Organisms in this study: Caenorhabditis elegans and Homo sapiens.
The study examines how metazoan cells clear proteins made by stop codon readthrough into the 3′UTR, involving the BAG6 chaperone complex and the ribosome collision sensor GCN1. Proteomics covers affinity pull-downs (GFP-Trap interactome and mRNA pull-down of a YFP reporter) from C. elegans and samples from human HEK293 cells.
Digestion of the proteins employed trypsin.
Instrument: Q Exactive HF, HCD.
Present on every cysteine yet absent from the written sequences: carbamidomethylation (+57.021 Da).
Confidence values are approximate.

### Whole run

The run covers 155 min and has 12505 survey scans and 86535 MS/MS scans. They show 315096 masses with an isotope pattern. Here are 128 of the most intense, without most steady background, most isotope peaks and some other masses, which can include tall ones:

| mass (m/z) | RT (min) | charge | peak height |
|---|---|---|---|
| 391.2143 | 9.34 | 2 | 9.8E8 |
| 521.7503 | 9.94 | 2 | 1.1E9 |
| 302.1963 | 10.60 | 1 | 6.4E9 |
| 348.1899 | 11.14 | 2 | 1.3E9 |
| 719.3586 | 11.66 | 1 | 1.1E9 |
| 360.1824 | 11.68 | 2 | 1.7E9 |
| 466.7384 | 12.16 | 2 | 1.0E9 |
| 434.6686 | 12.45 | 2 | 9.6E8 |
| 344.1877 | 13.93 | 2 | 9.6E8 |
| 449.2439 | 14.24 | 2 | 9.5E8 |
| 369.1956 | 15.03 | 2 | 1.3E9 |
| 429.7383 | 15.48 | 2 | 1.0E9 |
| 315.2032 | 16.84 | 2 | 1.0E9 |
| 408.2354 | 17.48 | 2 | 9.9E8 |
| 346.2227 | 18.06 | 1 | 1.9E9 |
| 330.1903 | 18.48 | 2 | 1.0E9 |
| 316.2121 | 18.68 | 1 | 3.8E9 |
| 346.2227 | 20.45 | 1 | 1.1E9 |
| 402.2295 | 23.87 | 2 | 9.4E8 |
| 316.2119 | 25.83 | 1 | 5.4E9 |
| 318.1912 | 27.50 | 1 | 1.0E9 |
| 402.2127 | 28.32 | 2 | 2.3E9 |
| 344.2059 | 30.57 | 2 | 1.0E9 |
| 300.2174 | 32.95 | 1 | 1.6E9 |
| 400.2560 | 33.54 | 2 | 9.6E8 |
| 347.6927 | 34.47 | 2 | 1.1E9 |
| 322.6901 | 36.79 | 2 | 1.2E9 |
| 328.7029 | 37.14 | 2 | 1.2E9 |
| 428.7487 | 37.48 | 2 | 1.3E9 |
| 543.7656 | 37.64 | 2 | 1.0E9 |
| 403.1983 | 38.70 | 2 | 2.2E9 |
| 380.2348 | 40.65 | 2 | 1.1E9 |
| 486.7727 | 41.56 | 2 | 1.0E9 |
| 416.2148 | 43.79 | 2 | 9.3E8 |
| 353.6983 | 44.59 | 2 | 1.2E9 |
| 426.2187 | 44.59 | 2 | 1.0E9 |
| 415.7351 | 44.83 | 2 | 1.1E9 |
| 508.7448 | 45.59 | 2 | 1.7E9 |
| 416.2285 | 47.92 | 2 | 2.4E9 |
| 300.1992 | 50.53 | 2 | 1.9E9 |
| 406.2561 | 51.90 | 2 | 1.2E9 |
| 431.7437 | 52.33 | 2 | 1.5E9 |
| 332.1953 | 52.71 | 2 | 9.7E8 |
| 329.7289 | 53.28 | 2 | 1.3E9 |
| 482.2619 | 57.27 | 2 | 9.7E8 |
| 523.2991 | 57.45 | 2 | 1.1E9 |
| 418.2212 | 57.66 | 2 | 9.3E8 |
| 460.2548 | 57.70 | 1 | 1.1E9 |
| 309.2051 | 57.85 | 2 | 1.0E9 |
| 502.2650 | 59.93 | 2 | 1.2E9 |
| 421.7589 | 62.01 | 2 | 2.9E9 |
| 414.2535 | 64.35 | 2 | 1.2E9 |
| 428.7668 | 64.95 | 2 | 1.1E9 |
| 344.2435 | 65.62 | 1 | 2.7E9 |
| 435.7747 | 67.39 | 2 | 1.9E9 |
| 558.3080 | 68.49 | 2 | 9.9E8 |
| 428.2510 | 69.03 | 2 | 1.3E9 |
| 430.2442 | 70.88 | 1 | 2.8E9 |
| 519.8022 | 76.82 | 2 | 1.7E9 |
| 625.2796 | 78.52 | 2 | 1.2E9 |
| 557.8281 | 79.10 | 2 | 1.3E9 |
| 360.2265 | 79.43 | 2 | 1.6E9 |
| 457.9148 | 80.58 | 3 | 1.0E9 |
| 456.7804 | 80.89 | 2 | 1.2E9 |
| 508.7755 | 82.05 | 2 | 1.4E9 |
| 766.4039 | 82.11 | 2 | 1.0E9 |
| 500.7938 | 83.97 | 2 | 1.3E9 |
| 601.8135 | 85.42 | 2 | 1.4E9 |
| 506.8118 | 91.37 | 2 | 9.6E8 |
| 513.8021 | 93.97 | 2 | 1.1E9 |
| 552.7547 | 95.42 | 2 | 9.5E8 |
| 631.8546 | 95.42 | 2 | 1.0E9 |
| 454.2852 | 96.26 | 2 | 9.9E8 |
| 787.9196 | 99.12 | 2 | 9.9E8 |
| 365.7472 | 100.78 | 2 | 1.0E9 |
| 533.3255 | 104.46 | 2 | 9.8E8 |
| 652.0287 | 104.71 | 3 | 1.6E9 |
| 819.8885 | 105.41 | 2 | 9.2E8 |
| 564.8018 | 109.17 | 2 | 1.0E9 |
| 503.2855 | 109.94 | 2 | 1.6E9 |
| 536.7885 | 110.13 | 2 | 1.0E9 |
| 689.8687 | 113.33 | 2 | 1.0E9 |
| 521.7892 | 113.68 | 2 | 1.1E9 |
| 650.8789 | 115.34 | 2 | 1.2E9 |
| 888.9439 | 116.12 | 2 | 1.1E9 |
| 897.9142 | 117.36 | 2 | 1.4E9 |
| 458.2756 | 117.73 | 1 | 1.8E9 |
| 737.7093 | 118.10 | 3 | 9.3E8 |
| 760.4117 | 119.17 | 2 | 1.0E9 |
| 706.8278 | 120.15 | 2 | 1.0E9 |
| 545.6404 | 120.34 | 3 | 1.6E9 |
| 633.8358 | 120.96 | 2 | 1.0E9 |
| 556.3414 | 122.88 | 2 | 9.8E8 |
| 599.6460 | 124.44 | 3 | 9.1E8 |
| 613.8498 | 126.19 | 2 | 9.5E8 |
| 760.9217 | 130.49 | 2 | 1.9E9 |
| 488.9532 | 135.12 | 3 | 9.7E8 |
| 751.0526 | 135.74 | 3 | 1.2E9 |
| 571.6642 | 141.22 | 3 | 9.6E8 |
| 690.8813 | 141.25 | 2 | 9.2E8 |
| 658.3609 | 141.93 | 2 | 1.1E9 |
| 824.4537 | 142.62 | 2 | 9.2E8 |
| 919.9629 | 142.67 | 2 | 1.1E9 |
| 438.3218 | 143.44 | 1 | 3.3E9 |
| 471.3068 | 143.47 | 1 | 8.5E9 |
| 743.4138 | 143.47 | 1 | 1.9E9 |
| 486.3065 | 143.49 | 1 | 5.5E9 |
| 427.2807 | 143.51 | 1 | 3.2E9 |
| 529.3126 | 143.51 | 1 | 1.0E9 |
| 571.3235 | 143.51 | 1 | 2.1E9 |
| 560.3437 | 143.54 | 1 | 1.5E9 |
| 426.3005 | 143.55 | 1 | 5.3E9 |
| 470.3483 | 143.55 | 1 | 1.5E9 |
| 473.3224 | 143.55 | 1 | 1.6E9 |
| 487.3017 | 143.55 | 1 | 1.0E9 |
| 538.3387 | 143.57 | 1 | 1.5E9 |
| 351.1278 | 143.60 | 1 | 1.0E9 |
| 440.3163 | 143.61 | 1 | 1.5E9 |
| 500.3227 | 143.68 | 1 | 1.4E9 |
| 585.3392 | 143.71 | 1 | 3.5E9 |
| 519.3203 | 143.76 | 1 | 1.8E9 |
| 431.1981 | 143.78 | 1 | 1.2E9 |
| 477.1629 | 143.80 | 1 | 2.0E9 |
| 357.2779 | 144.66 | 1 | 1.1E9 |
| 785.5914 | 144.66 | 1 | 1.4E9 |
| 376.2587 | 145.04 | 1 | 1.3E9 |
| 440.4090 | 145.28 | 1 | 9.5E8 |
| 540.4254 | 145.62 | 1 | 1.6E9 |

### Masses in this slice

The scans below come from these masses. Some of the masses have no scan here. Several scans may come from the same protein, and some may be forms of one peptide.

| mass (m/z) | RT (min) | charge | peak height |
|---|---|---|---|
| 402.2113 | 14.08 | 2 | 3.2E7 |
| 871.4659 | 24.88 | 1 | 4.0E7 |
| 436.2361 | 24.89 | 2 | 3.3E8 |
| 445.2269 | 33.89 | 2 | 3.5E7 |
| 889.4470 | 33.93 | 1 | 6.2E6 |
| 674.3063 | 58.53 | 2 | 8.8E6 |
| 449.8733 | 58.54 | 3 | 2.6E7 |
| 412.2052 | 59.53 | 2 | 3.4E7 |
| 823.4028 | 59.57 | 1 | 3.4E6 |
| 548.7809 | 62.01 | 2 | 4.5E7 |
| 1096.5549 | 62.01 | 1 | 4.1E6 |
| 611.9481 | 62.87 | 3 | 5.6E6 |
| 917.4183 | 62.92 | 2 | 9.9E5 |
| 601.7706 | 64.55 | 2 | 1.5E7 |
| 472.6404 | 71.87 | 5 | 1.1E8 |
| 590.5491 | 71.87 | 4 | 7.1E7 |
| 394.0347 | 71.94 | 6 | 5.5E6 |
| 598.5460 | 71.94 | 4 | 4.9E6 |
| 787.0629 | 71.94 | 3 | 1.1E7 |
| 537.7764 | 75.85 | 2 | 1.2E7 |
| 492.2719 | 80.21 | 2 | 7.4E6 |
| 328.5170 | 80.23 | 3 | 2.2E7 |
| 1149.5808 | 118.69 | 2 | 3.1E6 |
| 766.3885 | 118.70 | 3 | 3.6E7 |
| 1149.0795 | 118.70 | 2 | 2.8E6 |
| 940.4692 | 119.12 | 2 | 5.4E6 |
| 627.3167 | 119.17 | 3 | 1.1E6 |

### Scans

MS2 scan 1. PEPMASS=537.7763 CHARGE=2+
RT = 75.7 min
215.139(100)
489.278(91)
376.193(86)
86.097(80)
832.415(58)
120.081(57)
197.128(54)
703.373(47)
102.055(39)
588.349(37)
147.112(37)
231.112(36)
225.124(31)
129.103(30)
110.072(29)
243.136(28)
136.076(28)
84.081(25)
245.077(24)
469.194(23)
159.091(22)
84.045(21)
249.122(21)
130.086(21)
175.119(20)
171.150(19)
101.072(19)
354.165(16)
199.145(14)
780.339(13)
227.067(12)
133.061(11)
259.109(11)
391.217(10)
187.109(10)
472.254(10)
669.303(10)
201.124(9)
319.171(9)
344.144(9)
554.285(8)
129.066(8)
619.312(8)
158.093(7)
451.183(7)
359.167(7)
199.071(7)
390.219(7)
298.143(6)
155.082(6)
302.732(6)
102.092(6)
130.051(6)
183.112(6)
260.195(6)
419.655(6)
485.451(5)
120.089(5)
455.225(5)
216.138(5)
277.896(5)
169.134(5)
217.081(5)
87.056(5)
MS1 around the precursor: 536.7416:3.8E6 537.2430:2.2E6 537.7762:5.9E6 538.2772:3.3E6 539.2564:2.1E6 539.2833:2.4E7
Match: ELEDVLGGSR
Chance of being right: 99%
Lower-ranked matches: n/a
Fragment matches: E-H2O immonium = 84.05, L/I immonium = 86.10, a1 = 102.06, y1-NH3 = 158.09, y1 = 175.12, a2 = 215.14, internal-ED-CO = 217.08, b2-H2O = 225.12, internal-ED-H2O = 227.07, b2 = 243.14, internal-ED = 245.08, y3 = 319.17, internal-EDV = 344.14, b3-H2O = 354.17, y4-NH3 = 359.17, y4 = 376.19, b4-H2O = 469.19, y5-NH3 = 472.25, y5 = 489.28, y6 = 588.35, y7 = 703.37, y8 = 832.42

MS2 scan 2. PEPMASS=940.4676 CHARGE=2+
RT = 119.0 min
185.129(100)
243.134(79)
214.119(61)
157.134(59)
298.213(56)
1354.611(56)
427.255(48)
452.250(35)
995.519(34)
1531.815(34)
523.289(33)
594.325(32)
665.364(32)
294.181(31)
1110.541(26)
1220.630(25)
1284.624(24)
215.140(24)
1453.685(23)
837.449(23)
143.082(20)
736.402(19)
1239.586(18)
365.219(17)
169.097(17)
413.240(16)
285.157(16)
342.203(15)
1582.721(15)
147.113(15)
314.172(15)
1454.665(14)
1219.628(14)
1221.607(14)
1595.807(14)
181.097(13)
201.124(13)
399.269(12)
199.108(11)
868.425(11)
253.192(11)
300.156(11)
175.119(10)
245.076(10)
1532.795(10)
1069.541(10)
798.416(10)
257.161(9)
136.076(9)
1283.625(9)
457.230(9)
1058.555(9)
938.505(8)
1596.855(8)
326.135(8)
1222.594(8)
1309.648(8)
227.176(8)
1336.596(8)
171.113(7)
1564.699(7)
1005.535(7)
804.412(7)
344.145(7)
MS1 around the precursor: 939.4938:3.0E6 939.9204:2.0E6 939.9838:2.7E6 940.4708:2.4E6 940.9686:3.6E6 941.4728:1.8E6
Match: AIIEVDEDGTTAAAASAFK
Chance of being right: 99%
Lower-ranked matches: n/a
Fragment matches: internal-AA = 143.08, y1 = 147.11, a2 = 157.13, b2 = 185.13, internal-AAA = 214.12, internal-IE-CO = 215.14, internal-II = 227.18, internal-IE = 243.13, internal-DE = 245.08, internal-AAAA = 285.16, y2 = 294.18, b3 = 298.21, internal-EVD-H2O = 326.14, internal-IEV = 342.20, internal-EVD = 344.15, y3 = 365.22, b4 = 427.26, y4 = 452.25, internal-IEVD = 457.23, y5 = 523.29, y6 = 594.33, y7 = 665.36, y8 = 736.40, y9 = 837.45, y10 = 938.51, y11 = 995.52, y12 = 1110.54, y13 = 1239.59, y14-H2O = 1336.60, y14 = 1354.61, y15 = 1453.69, y16-H2O = 1564.70, y16 = 1582.72

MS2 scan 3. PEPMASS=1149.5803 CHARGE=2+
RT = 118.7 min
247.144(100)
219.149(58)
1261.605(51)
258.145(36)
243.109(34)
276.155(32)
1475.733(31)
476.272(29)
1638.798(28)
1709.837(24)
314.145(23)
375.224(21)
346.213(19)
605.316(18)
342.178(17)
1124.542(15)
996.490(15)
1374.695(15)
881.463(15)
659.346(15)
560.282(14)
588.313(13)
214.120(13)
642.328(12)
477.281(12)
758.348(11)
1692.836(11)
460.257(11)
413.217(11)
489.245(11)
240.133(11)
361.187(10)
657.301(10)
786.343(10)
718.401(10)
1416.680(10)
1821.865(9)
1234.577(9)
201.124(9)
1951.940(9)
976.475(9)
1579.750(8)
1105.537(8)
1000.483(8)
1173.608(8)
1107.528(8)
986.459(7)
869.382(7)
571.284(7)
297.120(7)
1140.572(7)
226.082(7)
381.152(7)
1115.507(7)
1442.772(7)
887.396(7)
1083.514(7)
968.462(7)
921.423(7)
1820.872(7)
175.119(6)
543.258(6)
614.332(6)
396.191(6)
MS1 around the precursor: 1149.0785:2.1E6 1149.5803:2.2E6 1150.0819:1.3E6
Match: VFVNQAYTIHQDYLETVEK with an M+1 precursor
Chance of being right: 99%
Lower-ranked matches: n/a
Fragment matches: internal-TV = 201.12, internal-VN = 214.12, a2 = 219.15, internal-NQ = 243.11, b2 = 247.14, y2-H2O = 258.15, y2 = 276.16, internal-NQA = 314.15, internal-VNQ = 342.18, b3 = 346.21, internal-FVN = 361.19, y3 = 375.22, internal-HQD = 381.15, internal-VNQA = 413.22, b4 = 460.26, y4 = 476.27, internal-FVNQ = 489.25, b5-NH3 = 571.28, b5 = 588.31, y5 = 605.32, b6-NH3 = 642.33, b6 = 659.35, y6 = 718.40, y7 = 881.46, y16 2+ = 976.48, y8 = 996.49, y9-NH3 = 1107.53, y9 = 1124.54, p-NH3 2+ = 1140.57, b10 = 1173.61, y10 = 1261.61, y11 = 1374.70, b12 = 1416.68, y12 = 1475.73, b13 = 1579.75, y13 = 1638.80, b14 = 1692.84, y14 = 1709.84, y15-NH3 = 1820.87, b15 = 1821.87, y16 = 1951.94

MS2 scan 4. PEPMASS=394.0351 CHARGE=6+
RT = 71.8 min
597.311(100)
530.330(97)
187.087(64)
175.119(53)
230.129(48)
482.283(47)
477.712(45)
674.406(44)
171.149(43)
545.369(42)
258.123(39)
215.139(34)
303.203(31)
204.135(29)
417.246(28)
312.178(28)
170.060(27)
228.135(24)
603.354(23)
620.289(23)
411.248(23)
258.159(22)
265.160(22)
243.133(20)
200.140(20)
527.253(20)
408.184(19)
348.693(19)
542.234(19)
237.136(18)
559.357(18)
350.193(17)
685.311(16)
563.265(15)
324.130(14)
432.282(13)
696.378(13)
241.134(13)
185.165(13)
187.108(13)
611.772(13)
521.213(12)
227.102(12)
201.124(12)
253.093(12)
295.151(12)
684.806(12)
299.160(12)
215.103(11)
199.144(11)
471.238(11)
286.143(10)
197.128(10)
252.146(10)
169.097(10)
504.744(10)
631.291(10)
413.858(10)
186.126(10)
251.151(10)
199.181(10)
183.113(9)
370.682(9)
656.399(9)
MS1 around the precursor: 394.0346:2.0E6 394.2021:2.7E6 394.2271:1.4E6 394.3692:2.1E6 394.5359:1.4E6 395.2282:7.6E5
Match: WVHDQHLHADEPVVVDAVHR
Chance of being right: 90%
Lower-ranked matches: n/a
Fragment matches: y1 = 175.12, a2 = 258.16, y2-NH3 = 295.15, y5 2+ = 299.16, y2 = 312.18, internal-HAD = 324.13, y6 2+ = 348.69, y3 = 411.25, b10 3+ = 413.86, y4 = 482.28, b8 2+ = 527.25, y5 = 597.31, b10-NH3 2+ = 611.77, b10 2+ = 620.29, b11 2+ = 684.81, b11 2+ isotope = 685.31, y6 = 696.38

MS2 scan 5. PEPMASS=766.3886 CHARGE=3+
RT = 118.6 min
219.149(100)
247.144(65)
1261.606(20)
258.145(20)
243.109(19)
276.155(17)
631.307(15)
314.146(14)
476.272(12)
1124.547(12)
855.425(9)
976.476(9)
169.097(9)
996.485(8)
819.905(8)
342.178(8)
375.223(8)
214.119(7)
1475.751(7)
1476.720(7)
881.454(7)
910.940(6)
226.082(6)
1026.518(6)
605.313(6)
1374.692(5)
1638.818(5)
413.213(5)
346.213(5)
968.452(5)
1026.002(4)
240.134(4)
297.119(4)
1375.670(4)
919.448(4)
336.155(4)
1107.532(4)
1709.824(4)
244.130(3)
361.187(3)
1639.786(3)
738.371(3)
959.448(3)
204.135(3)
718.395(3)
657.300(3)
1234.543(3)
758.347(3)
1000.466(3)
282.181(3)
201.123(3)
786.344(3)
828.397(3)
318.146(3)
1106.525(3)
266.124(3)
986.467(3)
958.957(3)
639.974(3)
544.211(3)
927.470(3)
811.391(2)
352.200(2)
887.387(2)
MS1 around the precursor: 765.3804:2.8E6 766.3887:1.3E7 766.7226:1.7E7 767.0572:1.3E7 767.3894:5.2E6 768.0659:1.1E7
Match: VFVNQAYTIHQDYLETVEK
Chance of being right: 99%
Lower-ranked matches: n/a
Fragment matches: internal-TV = 201.12, internal-VN = 214.12, a2 = 219.15, internal-NQ = 243.11, b2 = 247.14, y2-H2O = 258.15, internal-HQ = 266.12, y2 = 276.16, internal-NQA = 314.15, internal-AYT-H2O = 318.15, internal-AYT = 336.16, internal-VNQ = 342.18, b3 = 346.21, internal-TIH = 352.20, internal-FVN = 361.19, y3 = 375.22, internal-VNQA = 413.21, y4 = 476.27, internal-HQDY = 544.21, y5 = 605.31, y10 2+ = 631.31, y6 = 718.40, y12 2+ = 738.37, y13-NH3 2+ = 811.39, y13 2+ = 819.91, y14 2+ = 855.43, y7 = 881.45, y15-NH3 2+ = 910.94, y15 2+ = 919.45, y16 2+ = 976.48, y8 = 996.49, y17 2+ = 1026.00, y9-H2O = 1106.53, y9-NH3 = 1107.53, y9 = 1124.55, y10 = 1261.61, y11 = 1374.69, y12 = 1475.75, y13 = 1638.82, y14 = 1709.82

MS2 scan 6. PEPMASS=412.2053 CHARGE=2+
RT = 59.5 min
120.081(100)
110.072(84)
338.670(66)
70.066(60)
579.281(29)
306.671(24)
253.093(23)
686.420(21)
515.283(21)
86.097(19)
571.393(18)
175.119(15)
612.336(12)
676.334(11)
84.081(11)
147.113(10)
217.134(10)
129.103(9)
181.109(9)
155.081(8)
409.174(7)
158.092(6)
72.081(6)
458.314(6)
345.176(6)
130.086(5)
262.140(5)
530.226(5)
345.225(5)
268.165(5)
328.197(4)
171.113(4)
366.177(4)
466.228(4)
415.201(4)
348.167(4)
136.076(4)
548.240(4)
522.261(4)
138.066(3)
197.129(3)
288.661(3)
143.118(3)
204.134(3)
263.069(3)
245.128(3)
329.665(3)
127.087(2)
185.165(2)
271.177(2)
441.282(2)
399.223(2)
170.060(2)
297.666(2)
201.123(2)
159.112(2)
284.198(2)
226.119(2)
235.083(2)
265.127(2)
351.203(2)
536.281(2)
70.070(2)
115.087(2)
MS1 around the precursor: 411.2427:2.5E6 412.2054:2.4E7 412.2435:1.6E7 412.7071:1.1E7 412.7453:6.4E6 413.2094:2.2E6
Match: FPGLM(+15.99)DK
Chance of being right: 99%
Lower-ranked matches: n/a
Fragment matches: P immonium = 70.07, K-NH3 immonium = 84.08, L/I immonium = 86.10, F immonium = 120.08, internal-PG-CO = 127.09, y1-H2O = 129.10, y1-NH3 = 130.09, internal-GL-CO = 143.12, y1 = 147.11, internal-PG = 155.08, internal-GL = 171.11, a2 = 217.13, b2 = 245.13, y2 = 262.14, internal-M(+15.99)D = 263.07, internal-PGL = 268.17, y6-CH4SO 2+ = 306.67, y6-H2O 2+ = 329.67, y6 2+ = 338.67, y3-CH4SO = 345.18, y3 = 409.17, internal-PGLM(+15.99) = 415.20, y5-CH4SO = 515.28, y4 = 522.26, internal-PGLM(+15.99)D = 530.23, y5 = 579.28, y6-CH4SO = 612.34, y6 = 676.33
Further peaks fit a co-eluting peptide: HDILGLR/2 at m/z 412.24, with y1 = 175.12, b2 = 253.09, y3 = 345.23, b3 = 366.18, b5 = 536.28, y5 = 571.39, y6 = 686.42

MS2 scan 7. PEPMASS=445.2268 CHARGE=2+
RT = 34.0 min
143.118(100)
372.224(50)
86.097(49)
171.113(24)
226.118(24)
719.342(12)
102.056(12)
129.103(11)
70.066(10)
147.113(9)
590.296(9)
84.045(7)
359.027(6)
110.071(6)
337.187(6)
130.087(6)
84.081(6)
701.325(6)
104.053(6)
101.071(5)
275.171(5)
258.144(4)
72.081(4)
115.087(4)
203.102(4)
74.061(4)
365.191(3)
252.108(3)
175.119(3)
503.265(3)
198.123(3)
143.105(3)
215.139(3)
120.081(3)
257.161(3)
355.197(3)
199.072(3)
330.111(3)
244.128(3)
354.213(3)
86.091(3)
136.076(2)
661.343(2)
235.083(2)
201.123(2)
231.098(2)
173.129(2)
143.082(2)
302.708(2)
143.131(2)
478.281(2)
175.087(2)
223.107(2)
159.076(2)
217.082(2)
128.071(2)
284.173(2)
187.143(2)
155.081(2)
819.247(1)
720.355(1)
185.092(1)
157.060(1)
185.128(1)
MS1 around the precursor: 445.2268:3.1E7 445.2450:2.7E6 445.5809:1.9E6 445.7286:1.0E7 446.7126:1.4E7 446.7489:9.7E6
Match: GLESMPQK
Chance of being right: 99%
Lower-ranked matches: n/a
Fragment matches: P immonium = 70.07, E-H2O immonium = 84.05, K-NH3 immonium = 84.08, L/I immonium = 86.10, Q immonium = 101.07, E immonium = 102.06, M immonium = 104.05, y1-H2O = 129.10, y1-NH3 = 130.09, a2 = 143.12, y1 = 147.11, b2 = 171.11, internal-PQ-CO = 198.12, internal-ES-H2O = 199.07, internal-ES = 217.08, internal-PQ = 226.12, y2-H2O = 257.16, y2-NH3 = 258.14, y2 = 275.17, y3-H2O = 354.21, y3-NH3 = 355.20, y3 = 372.22, y4 = 503.27, y5 = 590.30, y6-H2O = 701.33, y6 = 719.34

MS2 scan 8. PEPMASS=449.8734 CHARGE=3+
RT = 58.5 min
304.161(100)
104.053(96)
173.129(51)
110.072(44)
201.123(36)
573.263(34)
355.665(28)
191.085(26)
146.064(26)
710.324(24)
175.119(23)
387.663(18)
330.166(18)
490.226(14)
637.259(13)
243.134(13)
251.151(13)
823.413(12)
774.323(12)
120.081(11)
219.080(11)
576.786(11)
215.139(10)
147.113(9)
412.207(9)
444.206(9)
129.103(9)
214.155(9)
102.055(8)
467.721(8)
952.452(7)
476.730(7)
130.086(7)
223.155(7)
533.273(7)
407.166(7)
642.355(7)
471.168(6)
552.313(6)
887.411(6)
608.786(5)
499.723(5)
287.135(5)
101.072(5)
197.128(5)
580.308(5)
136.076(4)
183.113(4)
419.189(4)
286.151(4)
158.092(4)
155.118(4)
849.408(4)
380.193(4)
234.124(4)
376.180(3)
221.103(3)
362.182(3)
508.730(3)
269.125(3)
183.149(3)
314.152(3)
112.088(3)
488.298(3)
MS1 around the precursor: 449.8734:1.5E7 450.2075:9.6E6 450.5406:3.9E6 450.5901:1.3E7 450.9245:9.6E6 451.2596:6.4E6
Match: MSLELHM(+15.99)ADER
Chance of being right: 99%
Lower-ranked matches: n/a
Fragment matches: E immonium = 102.06, M immonium = 104.05, H immonium = 110.07, R-NH3 immonium = 112.09, y1-NH3 = 158.09, internal-SL-CO = 173.13, y1 = 175.12, internal-SL-H2O = 183.11, a2 = 191.09, internal-SL = 201.12, internal-LE-CO = 215.14, b2 = 219.08, internal-LH-CO = 223.16, internal-LE = 243.13, internal-LH = 251.15, y2-H2O = 286.15, y2-NH3 = 287.14, y2 = 304.16, b3-H2O = 314.15, internal-SLE = 330.17, y6-CH4SO 2+ = 355.67, internal-ELH-H2O = 362.18, internal-ELH = 380.19, y6 2+ = 387.66, y7-CH4SO 2+ = 412.21, y3 = 419.19, y7 2+ = 444.21, internal-HM(+15.99)AD = 471.17, y8-CH4SO 2+ = 476.73, y4 = 490.23, y8-H2O 2+ = 499.72, y8 2+ = 508.73, y5-CH4SO = 573.26, y10-CH4SO 2+ = 576.79, y10 2+ = 608.79, y5 = 637.26, y6-CH4SO = 710.32, y6 = 774.32, y7 = 887.41, y8-CH4SO = 952.45

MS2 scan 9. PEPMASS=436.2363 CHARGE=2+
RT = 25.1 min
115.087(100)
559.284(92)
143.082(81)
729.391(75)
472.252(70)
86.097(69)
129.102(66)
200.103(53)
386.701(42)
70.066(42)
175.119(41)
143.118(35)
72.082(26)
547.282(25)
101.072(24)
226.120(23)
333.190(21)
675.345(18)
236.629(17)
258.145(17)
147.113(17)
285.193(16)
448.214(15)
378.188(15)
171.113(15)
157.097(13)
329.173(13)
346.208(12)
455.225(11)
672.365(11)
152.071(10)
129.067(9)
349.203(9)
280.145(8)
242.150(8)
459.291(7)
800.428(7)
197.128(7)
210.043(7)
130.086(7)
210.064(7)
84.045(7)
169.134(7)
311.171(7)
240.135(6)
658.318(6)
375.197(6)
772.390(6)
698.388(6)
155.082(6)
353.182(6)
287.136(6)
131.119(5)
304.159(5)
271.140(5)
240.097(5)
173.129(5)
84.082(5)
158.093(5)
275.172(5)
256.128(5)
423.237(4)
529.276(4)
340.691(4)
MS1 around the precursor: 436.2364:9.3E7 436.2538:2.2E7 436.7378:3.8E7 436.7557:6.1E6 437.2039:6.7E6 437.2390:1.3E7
Match: AAGLSPAER
Chance of being right: 99%
Lower-ranked matches: n/a
Fragment matches: P immonium = 70.07, E-H2O immonium = 84.05, L/I immonium = 86.10, internal-AG-CO = 101.07, a2 = 115.09, internal-AG = 129.07, b2 = 143.08, internal-GL-CO = 143.12, y1-NH3 = 158.09, internal-GL = 171.11, y1 = 175.12, b3 = 200.10, y4 2+ = 236.63, internal-GLS-H2O = 240.14, internal-AGL = 242.15, internal-SPA = 256.13, internal-GLS = 258.15, y5-H2O 2+ = 271.14, y5 2+ = 280.15, y2-NH3 = 287.14, y2 = 304.16, y3 = 375.20, y4-NH3 = 455.23, y4 = 472.25, y5 = 559.28, y6 = 672.37, y7 = 729.39, y8 = 800.43
Further peaks fit a co-eluting peptide: VPQVDGTR/2 at m/z 436.24, with b2 = 197.13, y3 = 333.19, y4 = 448.21, y5 = 547.28, y6 = 675.35

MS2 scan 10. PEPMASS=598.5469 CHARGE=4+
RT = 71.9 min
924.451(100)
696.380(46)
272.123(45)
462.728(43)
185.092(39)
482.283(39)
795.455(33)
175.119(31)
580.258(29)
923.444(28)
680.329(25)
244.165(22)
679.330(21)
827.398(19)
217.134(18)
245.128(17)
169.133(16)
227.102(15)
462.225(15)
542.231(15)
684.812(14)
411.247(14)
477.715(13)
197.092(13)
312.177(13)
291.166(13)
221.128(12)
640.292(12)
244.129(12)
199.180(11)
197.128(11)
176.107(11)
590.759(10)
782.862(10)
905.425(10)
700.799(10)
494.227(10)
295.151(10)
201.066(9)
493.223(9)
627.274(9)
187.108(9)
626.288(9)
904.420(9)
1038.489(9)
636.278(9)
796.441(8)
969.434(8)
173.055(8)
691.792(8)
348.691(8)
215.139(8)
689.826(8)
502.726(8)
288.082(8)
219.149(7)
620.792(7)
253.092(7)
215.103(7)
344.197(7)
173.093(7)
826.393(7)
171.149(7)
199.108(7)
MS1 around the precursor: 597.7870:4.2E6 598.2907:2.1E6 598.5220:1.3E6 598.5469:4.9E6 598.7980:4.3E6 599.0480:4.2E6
Match: W(+31.99)VHDQHLHADEPVVVDAVHR
Chance of being right: 35%
Lower-ranked matches: n/a
Fragment matches: y1 = 175.12, y2-NH3 = 295.15, y2 = 312.18, y6 2+ = 348.69, y3 = 411.25, y4 = 482.28, b10-H2O 2+ = 627.27, b10 2+ = 636.28, b11-H2O 2+ = 691.79, y6 = 696.38, b11 2+ = 700.80, y7 = 795.46

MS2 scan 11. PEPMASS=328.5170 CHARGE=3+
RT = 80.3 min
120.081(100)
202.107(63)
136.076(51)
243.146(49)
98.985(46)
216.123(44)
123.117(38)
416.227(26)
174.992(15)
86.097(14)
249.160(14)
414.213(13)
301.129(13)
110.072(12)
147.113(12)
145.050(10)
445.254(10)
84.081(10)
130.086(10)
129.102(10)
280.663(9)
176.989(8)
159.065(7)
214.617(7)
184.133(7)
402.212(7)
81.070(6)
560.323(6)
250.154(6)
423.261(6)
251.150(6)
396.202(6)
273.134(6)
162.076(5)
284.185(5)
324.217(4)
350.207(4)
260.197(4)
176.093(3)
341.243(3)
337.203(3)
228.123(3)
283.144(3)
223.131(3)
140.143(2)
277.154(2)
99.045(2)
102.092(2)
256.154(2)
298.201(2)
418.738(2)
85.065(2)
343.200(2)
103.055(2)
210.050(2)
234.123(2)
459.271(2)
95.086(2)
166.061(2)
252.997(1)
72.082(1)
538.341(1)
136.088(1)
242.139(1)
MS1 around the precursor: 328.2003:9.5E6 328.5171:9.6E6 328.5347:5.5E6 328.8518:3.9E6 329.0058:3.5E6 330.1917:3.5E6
Match: FYLHYLK
Chance of being right: 95%
Lower-ranked matches: n/a
Fragment matches: K-NH3 immonium = 84.08, L/I immonium = 86.10, H immonium = 110.07, F immonium = 120.08, y1-H2O = 129.10, y1-NH3 = 130.09, Y immonium = 136.08, y1 = 147.11, y2 = 260.20, y4 2+ = 280.66, a2 = 283.14, y5 2+ = 337.20, internal-YLH = 414.21, y6 2+ = 418.74, y3 = 423.26, y4 = 560.32

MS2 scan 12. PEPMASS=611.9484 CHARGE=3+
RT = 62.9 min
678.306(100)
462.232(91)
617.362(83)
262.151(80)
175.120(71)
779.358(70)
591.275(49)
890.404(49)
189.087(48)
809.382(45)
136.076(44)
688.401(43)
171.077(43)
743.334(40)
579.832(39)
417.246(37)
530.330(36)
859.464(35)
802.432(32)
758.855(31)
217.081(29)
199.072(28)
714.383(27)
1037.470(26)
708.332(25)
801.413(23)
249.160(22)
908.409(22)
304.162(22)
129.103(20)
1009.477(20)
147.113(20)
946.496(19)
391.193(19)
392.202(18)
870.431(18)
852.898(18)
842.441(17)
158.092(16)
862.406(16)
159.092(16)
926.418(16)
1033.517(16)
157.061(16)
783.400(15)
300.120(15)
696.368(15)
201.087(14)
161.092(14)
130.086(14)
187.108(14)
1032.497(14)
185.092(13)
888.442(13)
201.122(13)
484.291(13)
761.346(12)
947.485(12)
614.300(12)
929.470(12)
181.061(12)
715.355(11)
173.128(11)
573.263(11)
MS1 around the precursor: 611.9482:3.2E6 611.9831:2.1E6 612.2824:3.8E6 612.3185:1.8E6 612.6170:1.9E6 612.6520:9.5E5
Match: ESTTGREFFTSEAESR
Chance of being right: 99%
Lower-ranked matches: n/a
Fragment matches: y1-NH3 = 158.09, y1 = 175.12, a2 = 189.09, b2-H2O = 199.07, internal-EA = 201.09, b2 = 217.08, y2 = 262.15, b3-H2O = 300.12, y3 = 391.19, y4 = 462.23, y5-H2O = 573.26, y5 = 591.28, y6 = 678.31, y12 2+ = 708.33, b7-H2O = 743.33, y13 2+ = 758.86, b7 = 761.35, y7 = 779.36, y14 2+ = 809.38, y15 2+ = 852.90, b8-H2O = 890.40, b8 = 908.41, y8 = 926.42, b9-H2O = 1037.47
Further peaks fit a co-eluting peptide: VRDLETSSSGNASLIER/3 at m/z 611.98, with y2 = 304.16, y3 = 417.25, b4 = 484.29, y4 = 530.33, y5 = 617.36, y6 = 688.40, b6 = 714.38, b7 = 801.41, y8 = 859.46, b8 = 888.44, y9 = 946.50, b10 = 1032.50

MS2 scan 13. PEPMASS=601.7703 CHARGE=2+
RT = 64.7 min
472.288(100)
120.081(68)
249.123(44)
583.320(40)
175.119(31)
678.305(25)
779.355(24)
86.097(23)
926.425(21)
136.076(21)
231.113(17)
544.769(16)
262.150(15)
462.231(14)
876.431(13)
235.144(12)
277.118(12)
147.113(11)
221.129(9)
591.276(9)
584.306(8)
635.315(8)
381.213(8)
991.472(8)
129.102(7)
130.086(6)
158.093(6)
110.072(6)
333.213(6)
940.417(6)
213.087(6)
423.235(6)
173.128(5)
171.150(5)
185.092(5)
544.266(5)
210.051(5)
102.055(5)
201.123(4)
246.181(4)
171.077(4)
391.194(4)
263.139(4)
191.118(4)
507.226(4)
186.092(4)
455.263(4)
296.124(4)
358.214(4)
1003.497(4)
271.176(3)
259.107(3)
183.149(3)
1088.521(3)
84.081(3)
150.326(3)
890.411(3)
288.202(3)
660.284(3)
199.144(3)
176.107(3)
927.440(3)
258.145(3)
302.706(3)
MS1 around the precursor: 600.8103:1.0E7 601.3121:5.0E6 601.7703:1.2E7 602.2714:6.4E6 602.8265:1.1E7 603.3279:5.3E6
Relative to scan 12, this peptide measures about 631.30 Da lighter. The peaks in common include scan 12's y1, y2, y3, y4, y5, y6, y7 and y8. Shifted by that mass: that scan's b8 to 277.12 (b2 here).
Match: EFFTSEAESR
Chance of being right: 99%
Lower-ranked matches: n/a
Fragment matches: a1 = 102.06, F immonium = 120.08, y1-NH3 = 158.09, y1 = 175.12, a2 = 249.12, b2-H2O = 259.11, y2 = 262.15, b2 = 277.12, y3 = 391.19, y4 = 462.23, b4-H2O = 507.23, y5 = 591.28, y6 = 678.31, y7 = 779.36, y8 = 926.43

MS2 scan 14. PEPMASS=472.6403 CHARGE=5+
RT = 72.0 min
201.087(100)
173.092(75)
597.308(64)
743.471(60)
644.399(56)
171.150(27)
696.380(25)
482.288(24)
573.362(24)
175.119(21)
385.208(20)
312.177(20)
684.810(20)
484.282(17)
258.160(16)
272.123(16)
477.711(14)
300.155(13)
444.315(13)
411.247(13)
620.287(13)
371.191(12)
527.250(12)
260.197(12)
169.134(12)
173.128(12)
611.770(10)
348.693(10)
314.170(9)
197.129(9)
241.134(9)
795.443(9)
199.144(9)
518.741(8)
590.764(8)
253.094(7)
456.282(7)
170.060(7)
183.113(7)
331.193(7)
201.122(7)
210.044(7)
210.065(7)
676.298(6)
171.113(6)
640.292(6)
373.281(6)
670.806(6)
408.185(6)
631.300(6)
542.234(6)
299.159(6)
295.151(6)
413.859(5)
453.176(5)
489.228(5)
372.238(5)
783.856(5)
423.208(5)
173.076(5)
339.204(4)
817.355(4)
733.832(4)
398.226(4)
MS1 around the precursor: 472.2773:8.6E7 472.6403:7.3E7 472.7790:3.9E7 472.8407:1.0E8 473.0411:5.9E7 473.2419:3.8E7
Same neutral mass as scan 4, in a different charge state and at about the same time. Recurring here: that scan's y1, y2, y3, y4, y5, y5 2+, y6 and y6 2+.
Match: WVHDQHLHADEPVVVDAVHR
Chance of being right: 99%
Lower-ranked matches: n/a
Fragment matches: y1 = 175.12, a2 = 258.16, y2-NH3 = 295.15, y5 2+ = 299.16, y2 = 312.18, internal-VVD = 314.17, y9 3+ = 331.19, y6 2+ = 348.69, internal-VVDA = 385.21, y7 2+ = 398.23, y3 = 411.25, b10 3+ = 413.86, b3 = 423.21, internal-HADE = 453.18, y4 = 482.29, b12 3+ = 489.23, b8-NH3 2+ = 518.74, b8 2+ = 527.25, y5 = 597.31, b10-NH3 2+ = 611.77, b10 2+ = 620.29, b11-NH3 2+ = 676.30, b11 2+ = 684.81, y6 = 696.38, y7 = 795.44
Further peaks fit a co-eluting peptide: AEVAEALIK/2 at m/z 472.28, with b2 = 201.09, y2 = 260.20, b3 = 300.16, b4 = 371.19, y3 = 373.28, y4 = 444.32, y5 = 573.36, y6 = 644.40, y7 = 743.47

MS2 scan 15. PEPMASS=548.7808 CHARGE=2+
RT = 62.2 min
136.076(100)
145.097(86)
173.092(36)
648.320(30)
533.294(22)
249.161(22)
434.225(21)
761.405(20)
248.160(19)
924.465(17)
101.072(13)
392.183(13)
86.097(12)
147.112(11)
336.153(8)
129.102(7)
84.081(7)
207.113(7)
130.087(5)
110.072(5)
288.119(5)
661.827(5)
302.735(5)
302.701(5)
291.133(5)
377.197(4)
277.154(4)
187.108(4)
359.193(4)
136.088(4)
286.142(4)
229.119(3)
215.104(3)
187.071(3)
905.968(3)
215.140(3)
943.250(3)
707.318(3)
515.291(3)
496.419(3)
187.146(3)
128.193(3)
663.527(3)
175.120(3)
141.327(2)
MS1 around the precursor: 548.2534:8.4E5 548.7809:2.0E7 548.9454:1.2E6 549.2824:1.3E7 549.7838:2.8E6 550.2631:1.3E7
Match: TAYLDVGETK
Chance of being right: 99%
Lower-ranked matches: n/a
Fragment matches: K-NH3 immonium = 84.08, L/I immonium = 86.10, y1-H2O = 129.10, y1-NH3 = 130.09, Y immonium = 136.08, a2 = 145.10, y1 = 147.11, b2 = 173.09, internal-GE = 187.07, internal-DV-CO = 187.11, internal-DV = 215.10, internal-LD = 229.12, y2 = 248.16, internal-YL-CO = 249.16, internal-YL = 277.15, internal-VGE = 286.14, internal-GET = 288.12, b3 = 336.15, y3-H2O = 359.19, y3 = 377.20, internal-YLD = 392.18, y4 = 434.23, y5 = 533.29, y6 = 648.32, y7 = 761.41, y8 = 924.47

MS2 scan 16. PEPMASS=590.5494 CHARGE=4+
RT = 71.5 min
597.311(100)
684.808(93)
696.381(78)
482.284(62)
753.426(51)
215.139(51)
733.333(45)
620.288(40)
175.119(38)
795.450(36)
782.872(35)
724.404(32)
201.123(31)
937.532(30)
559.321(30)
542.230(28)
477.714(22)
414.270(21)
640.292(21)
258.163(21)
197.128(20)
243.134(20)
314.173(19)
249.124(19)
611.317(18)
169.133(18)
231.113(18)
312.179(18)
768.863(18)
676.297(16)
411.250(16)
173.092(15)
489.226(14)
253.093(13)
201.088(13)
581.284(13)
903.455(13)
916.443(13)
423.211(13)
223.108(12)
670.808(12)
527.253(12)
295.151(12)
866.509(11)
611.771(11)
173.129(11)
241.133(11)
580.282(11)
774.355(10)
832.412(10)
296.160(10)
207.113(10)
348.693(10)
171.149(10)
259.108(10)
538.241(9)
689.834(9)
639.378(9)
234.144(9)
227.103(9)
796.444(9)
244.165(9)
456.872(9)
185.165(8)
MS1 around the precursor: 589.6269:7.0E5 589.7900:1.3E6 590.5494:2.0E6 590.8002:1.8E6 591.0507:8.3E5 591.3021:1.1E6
The same neutral mass as scan 4, at another charge and at about the same time. Shared peaks include that scan's b11 2+, y1, y2, y3, y4, y5, y6 and y6 2+.
Match: WVHDQHLHADEPVVVDAVHR
Chance of being right: 99%
Lower-ranked matches: n/a
Fragment matches: internal-PV-CO = 169.13, y1 = 175.12, internal-PV = 197.13, internal-EP = 227.10, internal-HD = 253.09, a2 = 258.16, y2-NH3 = 295.15, y2 = 312.18, internal-VVD = 314.17, y6 2+ = 348.69, y3 = 411.25, b3 = 423.21, b11 3+ = 456.87, y4 = 482.28, b12 3+ = 489.23, b8 2+ = 527.25, b4 = 538.24, y5-NH3 = 580.28, y5 = 597.31, b10-NH3 2+ = 611.77, b10 2+ = 620.29, b11-NH3 2+ = 676.30, b11 2+ = 684.81, y6 = 696.38, b12 2+ = 733.33, b13-NH3 2+ = 774.36, b13 2+ = 782.87, y7 = 795.45, b14 2+ = 832.41, b7 = 916.44

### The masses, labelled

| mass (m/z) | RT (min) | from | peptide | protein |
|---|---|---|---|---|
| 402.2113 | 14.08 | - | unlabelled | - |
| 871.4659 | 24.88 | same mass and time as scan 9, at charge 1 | AAGLSPAER | ndub-6 |
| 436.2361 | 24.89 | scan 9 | AAGLSPAER | ndub-6 |
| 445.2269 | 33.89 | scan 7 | GLESMPQK | ndub-6 |
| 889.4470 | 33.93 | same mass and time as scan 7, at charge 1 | GLESMPQK | ndub-6 |
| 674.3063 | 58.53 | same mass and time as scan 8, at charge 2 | MSLELHM(+15.99)ADER | ndub-6 |
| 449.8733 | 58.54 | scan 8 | MSLELHM(+15.99)ADER | ndub-6 |
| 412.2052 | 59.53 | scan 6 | FPGLM(+15.99)DK | ndub-6 |
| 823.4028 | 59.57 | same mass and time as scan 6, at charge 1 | FPGLM(+15.99)DK | ndub-6 |
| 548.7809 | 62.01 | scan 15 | TAYLDVGETK | ndub-6 |
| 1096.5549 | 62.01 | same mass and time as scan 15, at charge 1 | TAYLDVGETK | ndub-6 |
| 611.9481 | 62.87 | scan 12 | ESTTGREFFTSEAESR | srp-2 |
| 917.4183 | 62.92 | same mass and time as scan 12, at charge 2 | ESTTGREFFTSEAESR | srp-2 |
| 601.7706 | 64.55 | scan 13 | EFFTSEAESR | srp-2 |
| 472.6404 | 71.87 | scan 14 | WVHDQHLHADEPVVVDAVHR | ndub-6 |
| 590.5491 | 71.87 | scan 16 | WVHDQHLHADEPVVVDAVHR | ndub-6 |
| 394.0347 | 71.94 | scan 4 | WVHDQHLHADEPVVVDAVHR | ndub-6 |
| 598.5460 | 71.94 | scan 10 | W(+31.99)VHDQHLHADEPVVVDAVHR (only a guess) | ndub-6, if the peptide is right |
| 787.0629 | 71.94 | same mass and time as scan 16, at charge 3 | WVHDQHLHADEPVVVDAVHR | ndub-6 |
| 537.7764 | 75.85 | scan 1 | ELEDVLGGSR | srp-2 |
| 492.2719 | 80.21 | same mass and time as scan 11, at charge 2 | FYLHYLK | ndub-6 |
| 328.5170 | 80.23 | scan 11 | FYLHYLK | ndub-6 |
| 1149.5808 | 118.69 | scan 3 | VFVNQAYTIHQDYLETVEK with an M+1 precursor | srp-2 |
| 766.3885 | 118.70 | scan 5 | VFVNQAYTIHQDYLETVEK | srp-2 |
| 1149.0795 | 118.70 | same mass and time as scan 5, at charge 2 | VFVNQAYTIHQDYLETVEK | srp-2 |
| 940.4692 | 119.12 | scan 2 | AIIEVDEDGTTAAAASAFK | srp-2 |
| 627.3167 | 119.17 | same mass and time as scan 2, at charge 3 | AIIEVDEDGTTAAAASAFK | srp-2 |

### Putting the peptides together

- Scans 1, 2, 3, 5, 12 and 13: 5 peptides of Serpin domain-containing protein (srp-2, O17365). These scans cover residues 50-59, 86-104, 170-185 and 304-322 of its 359 residues.
- Scans 4, 6, 7, 8, 9, 11, 14, 15 and 16: 7 peptides of NADH dehydrogenase [ubiquinone] 1 beta subcomplex subunit 6 (ndub-6, Q23597). These scans cover residues 41-51, 54-62, 68-87, 103-109, 153-160, 173-179 and 198-207 of its 210 residues. Scan 10 may belong here too.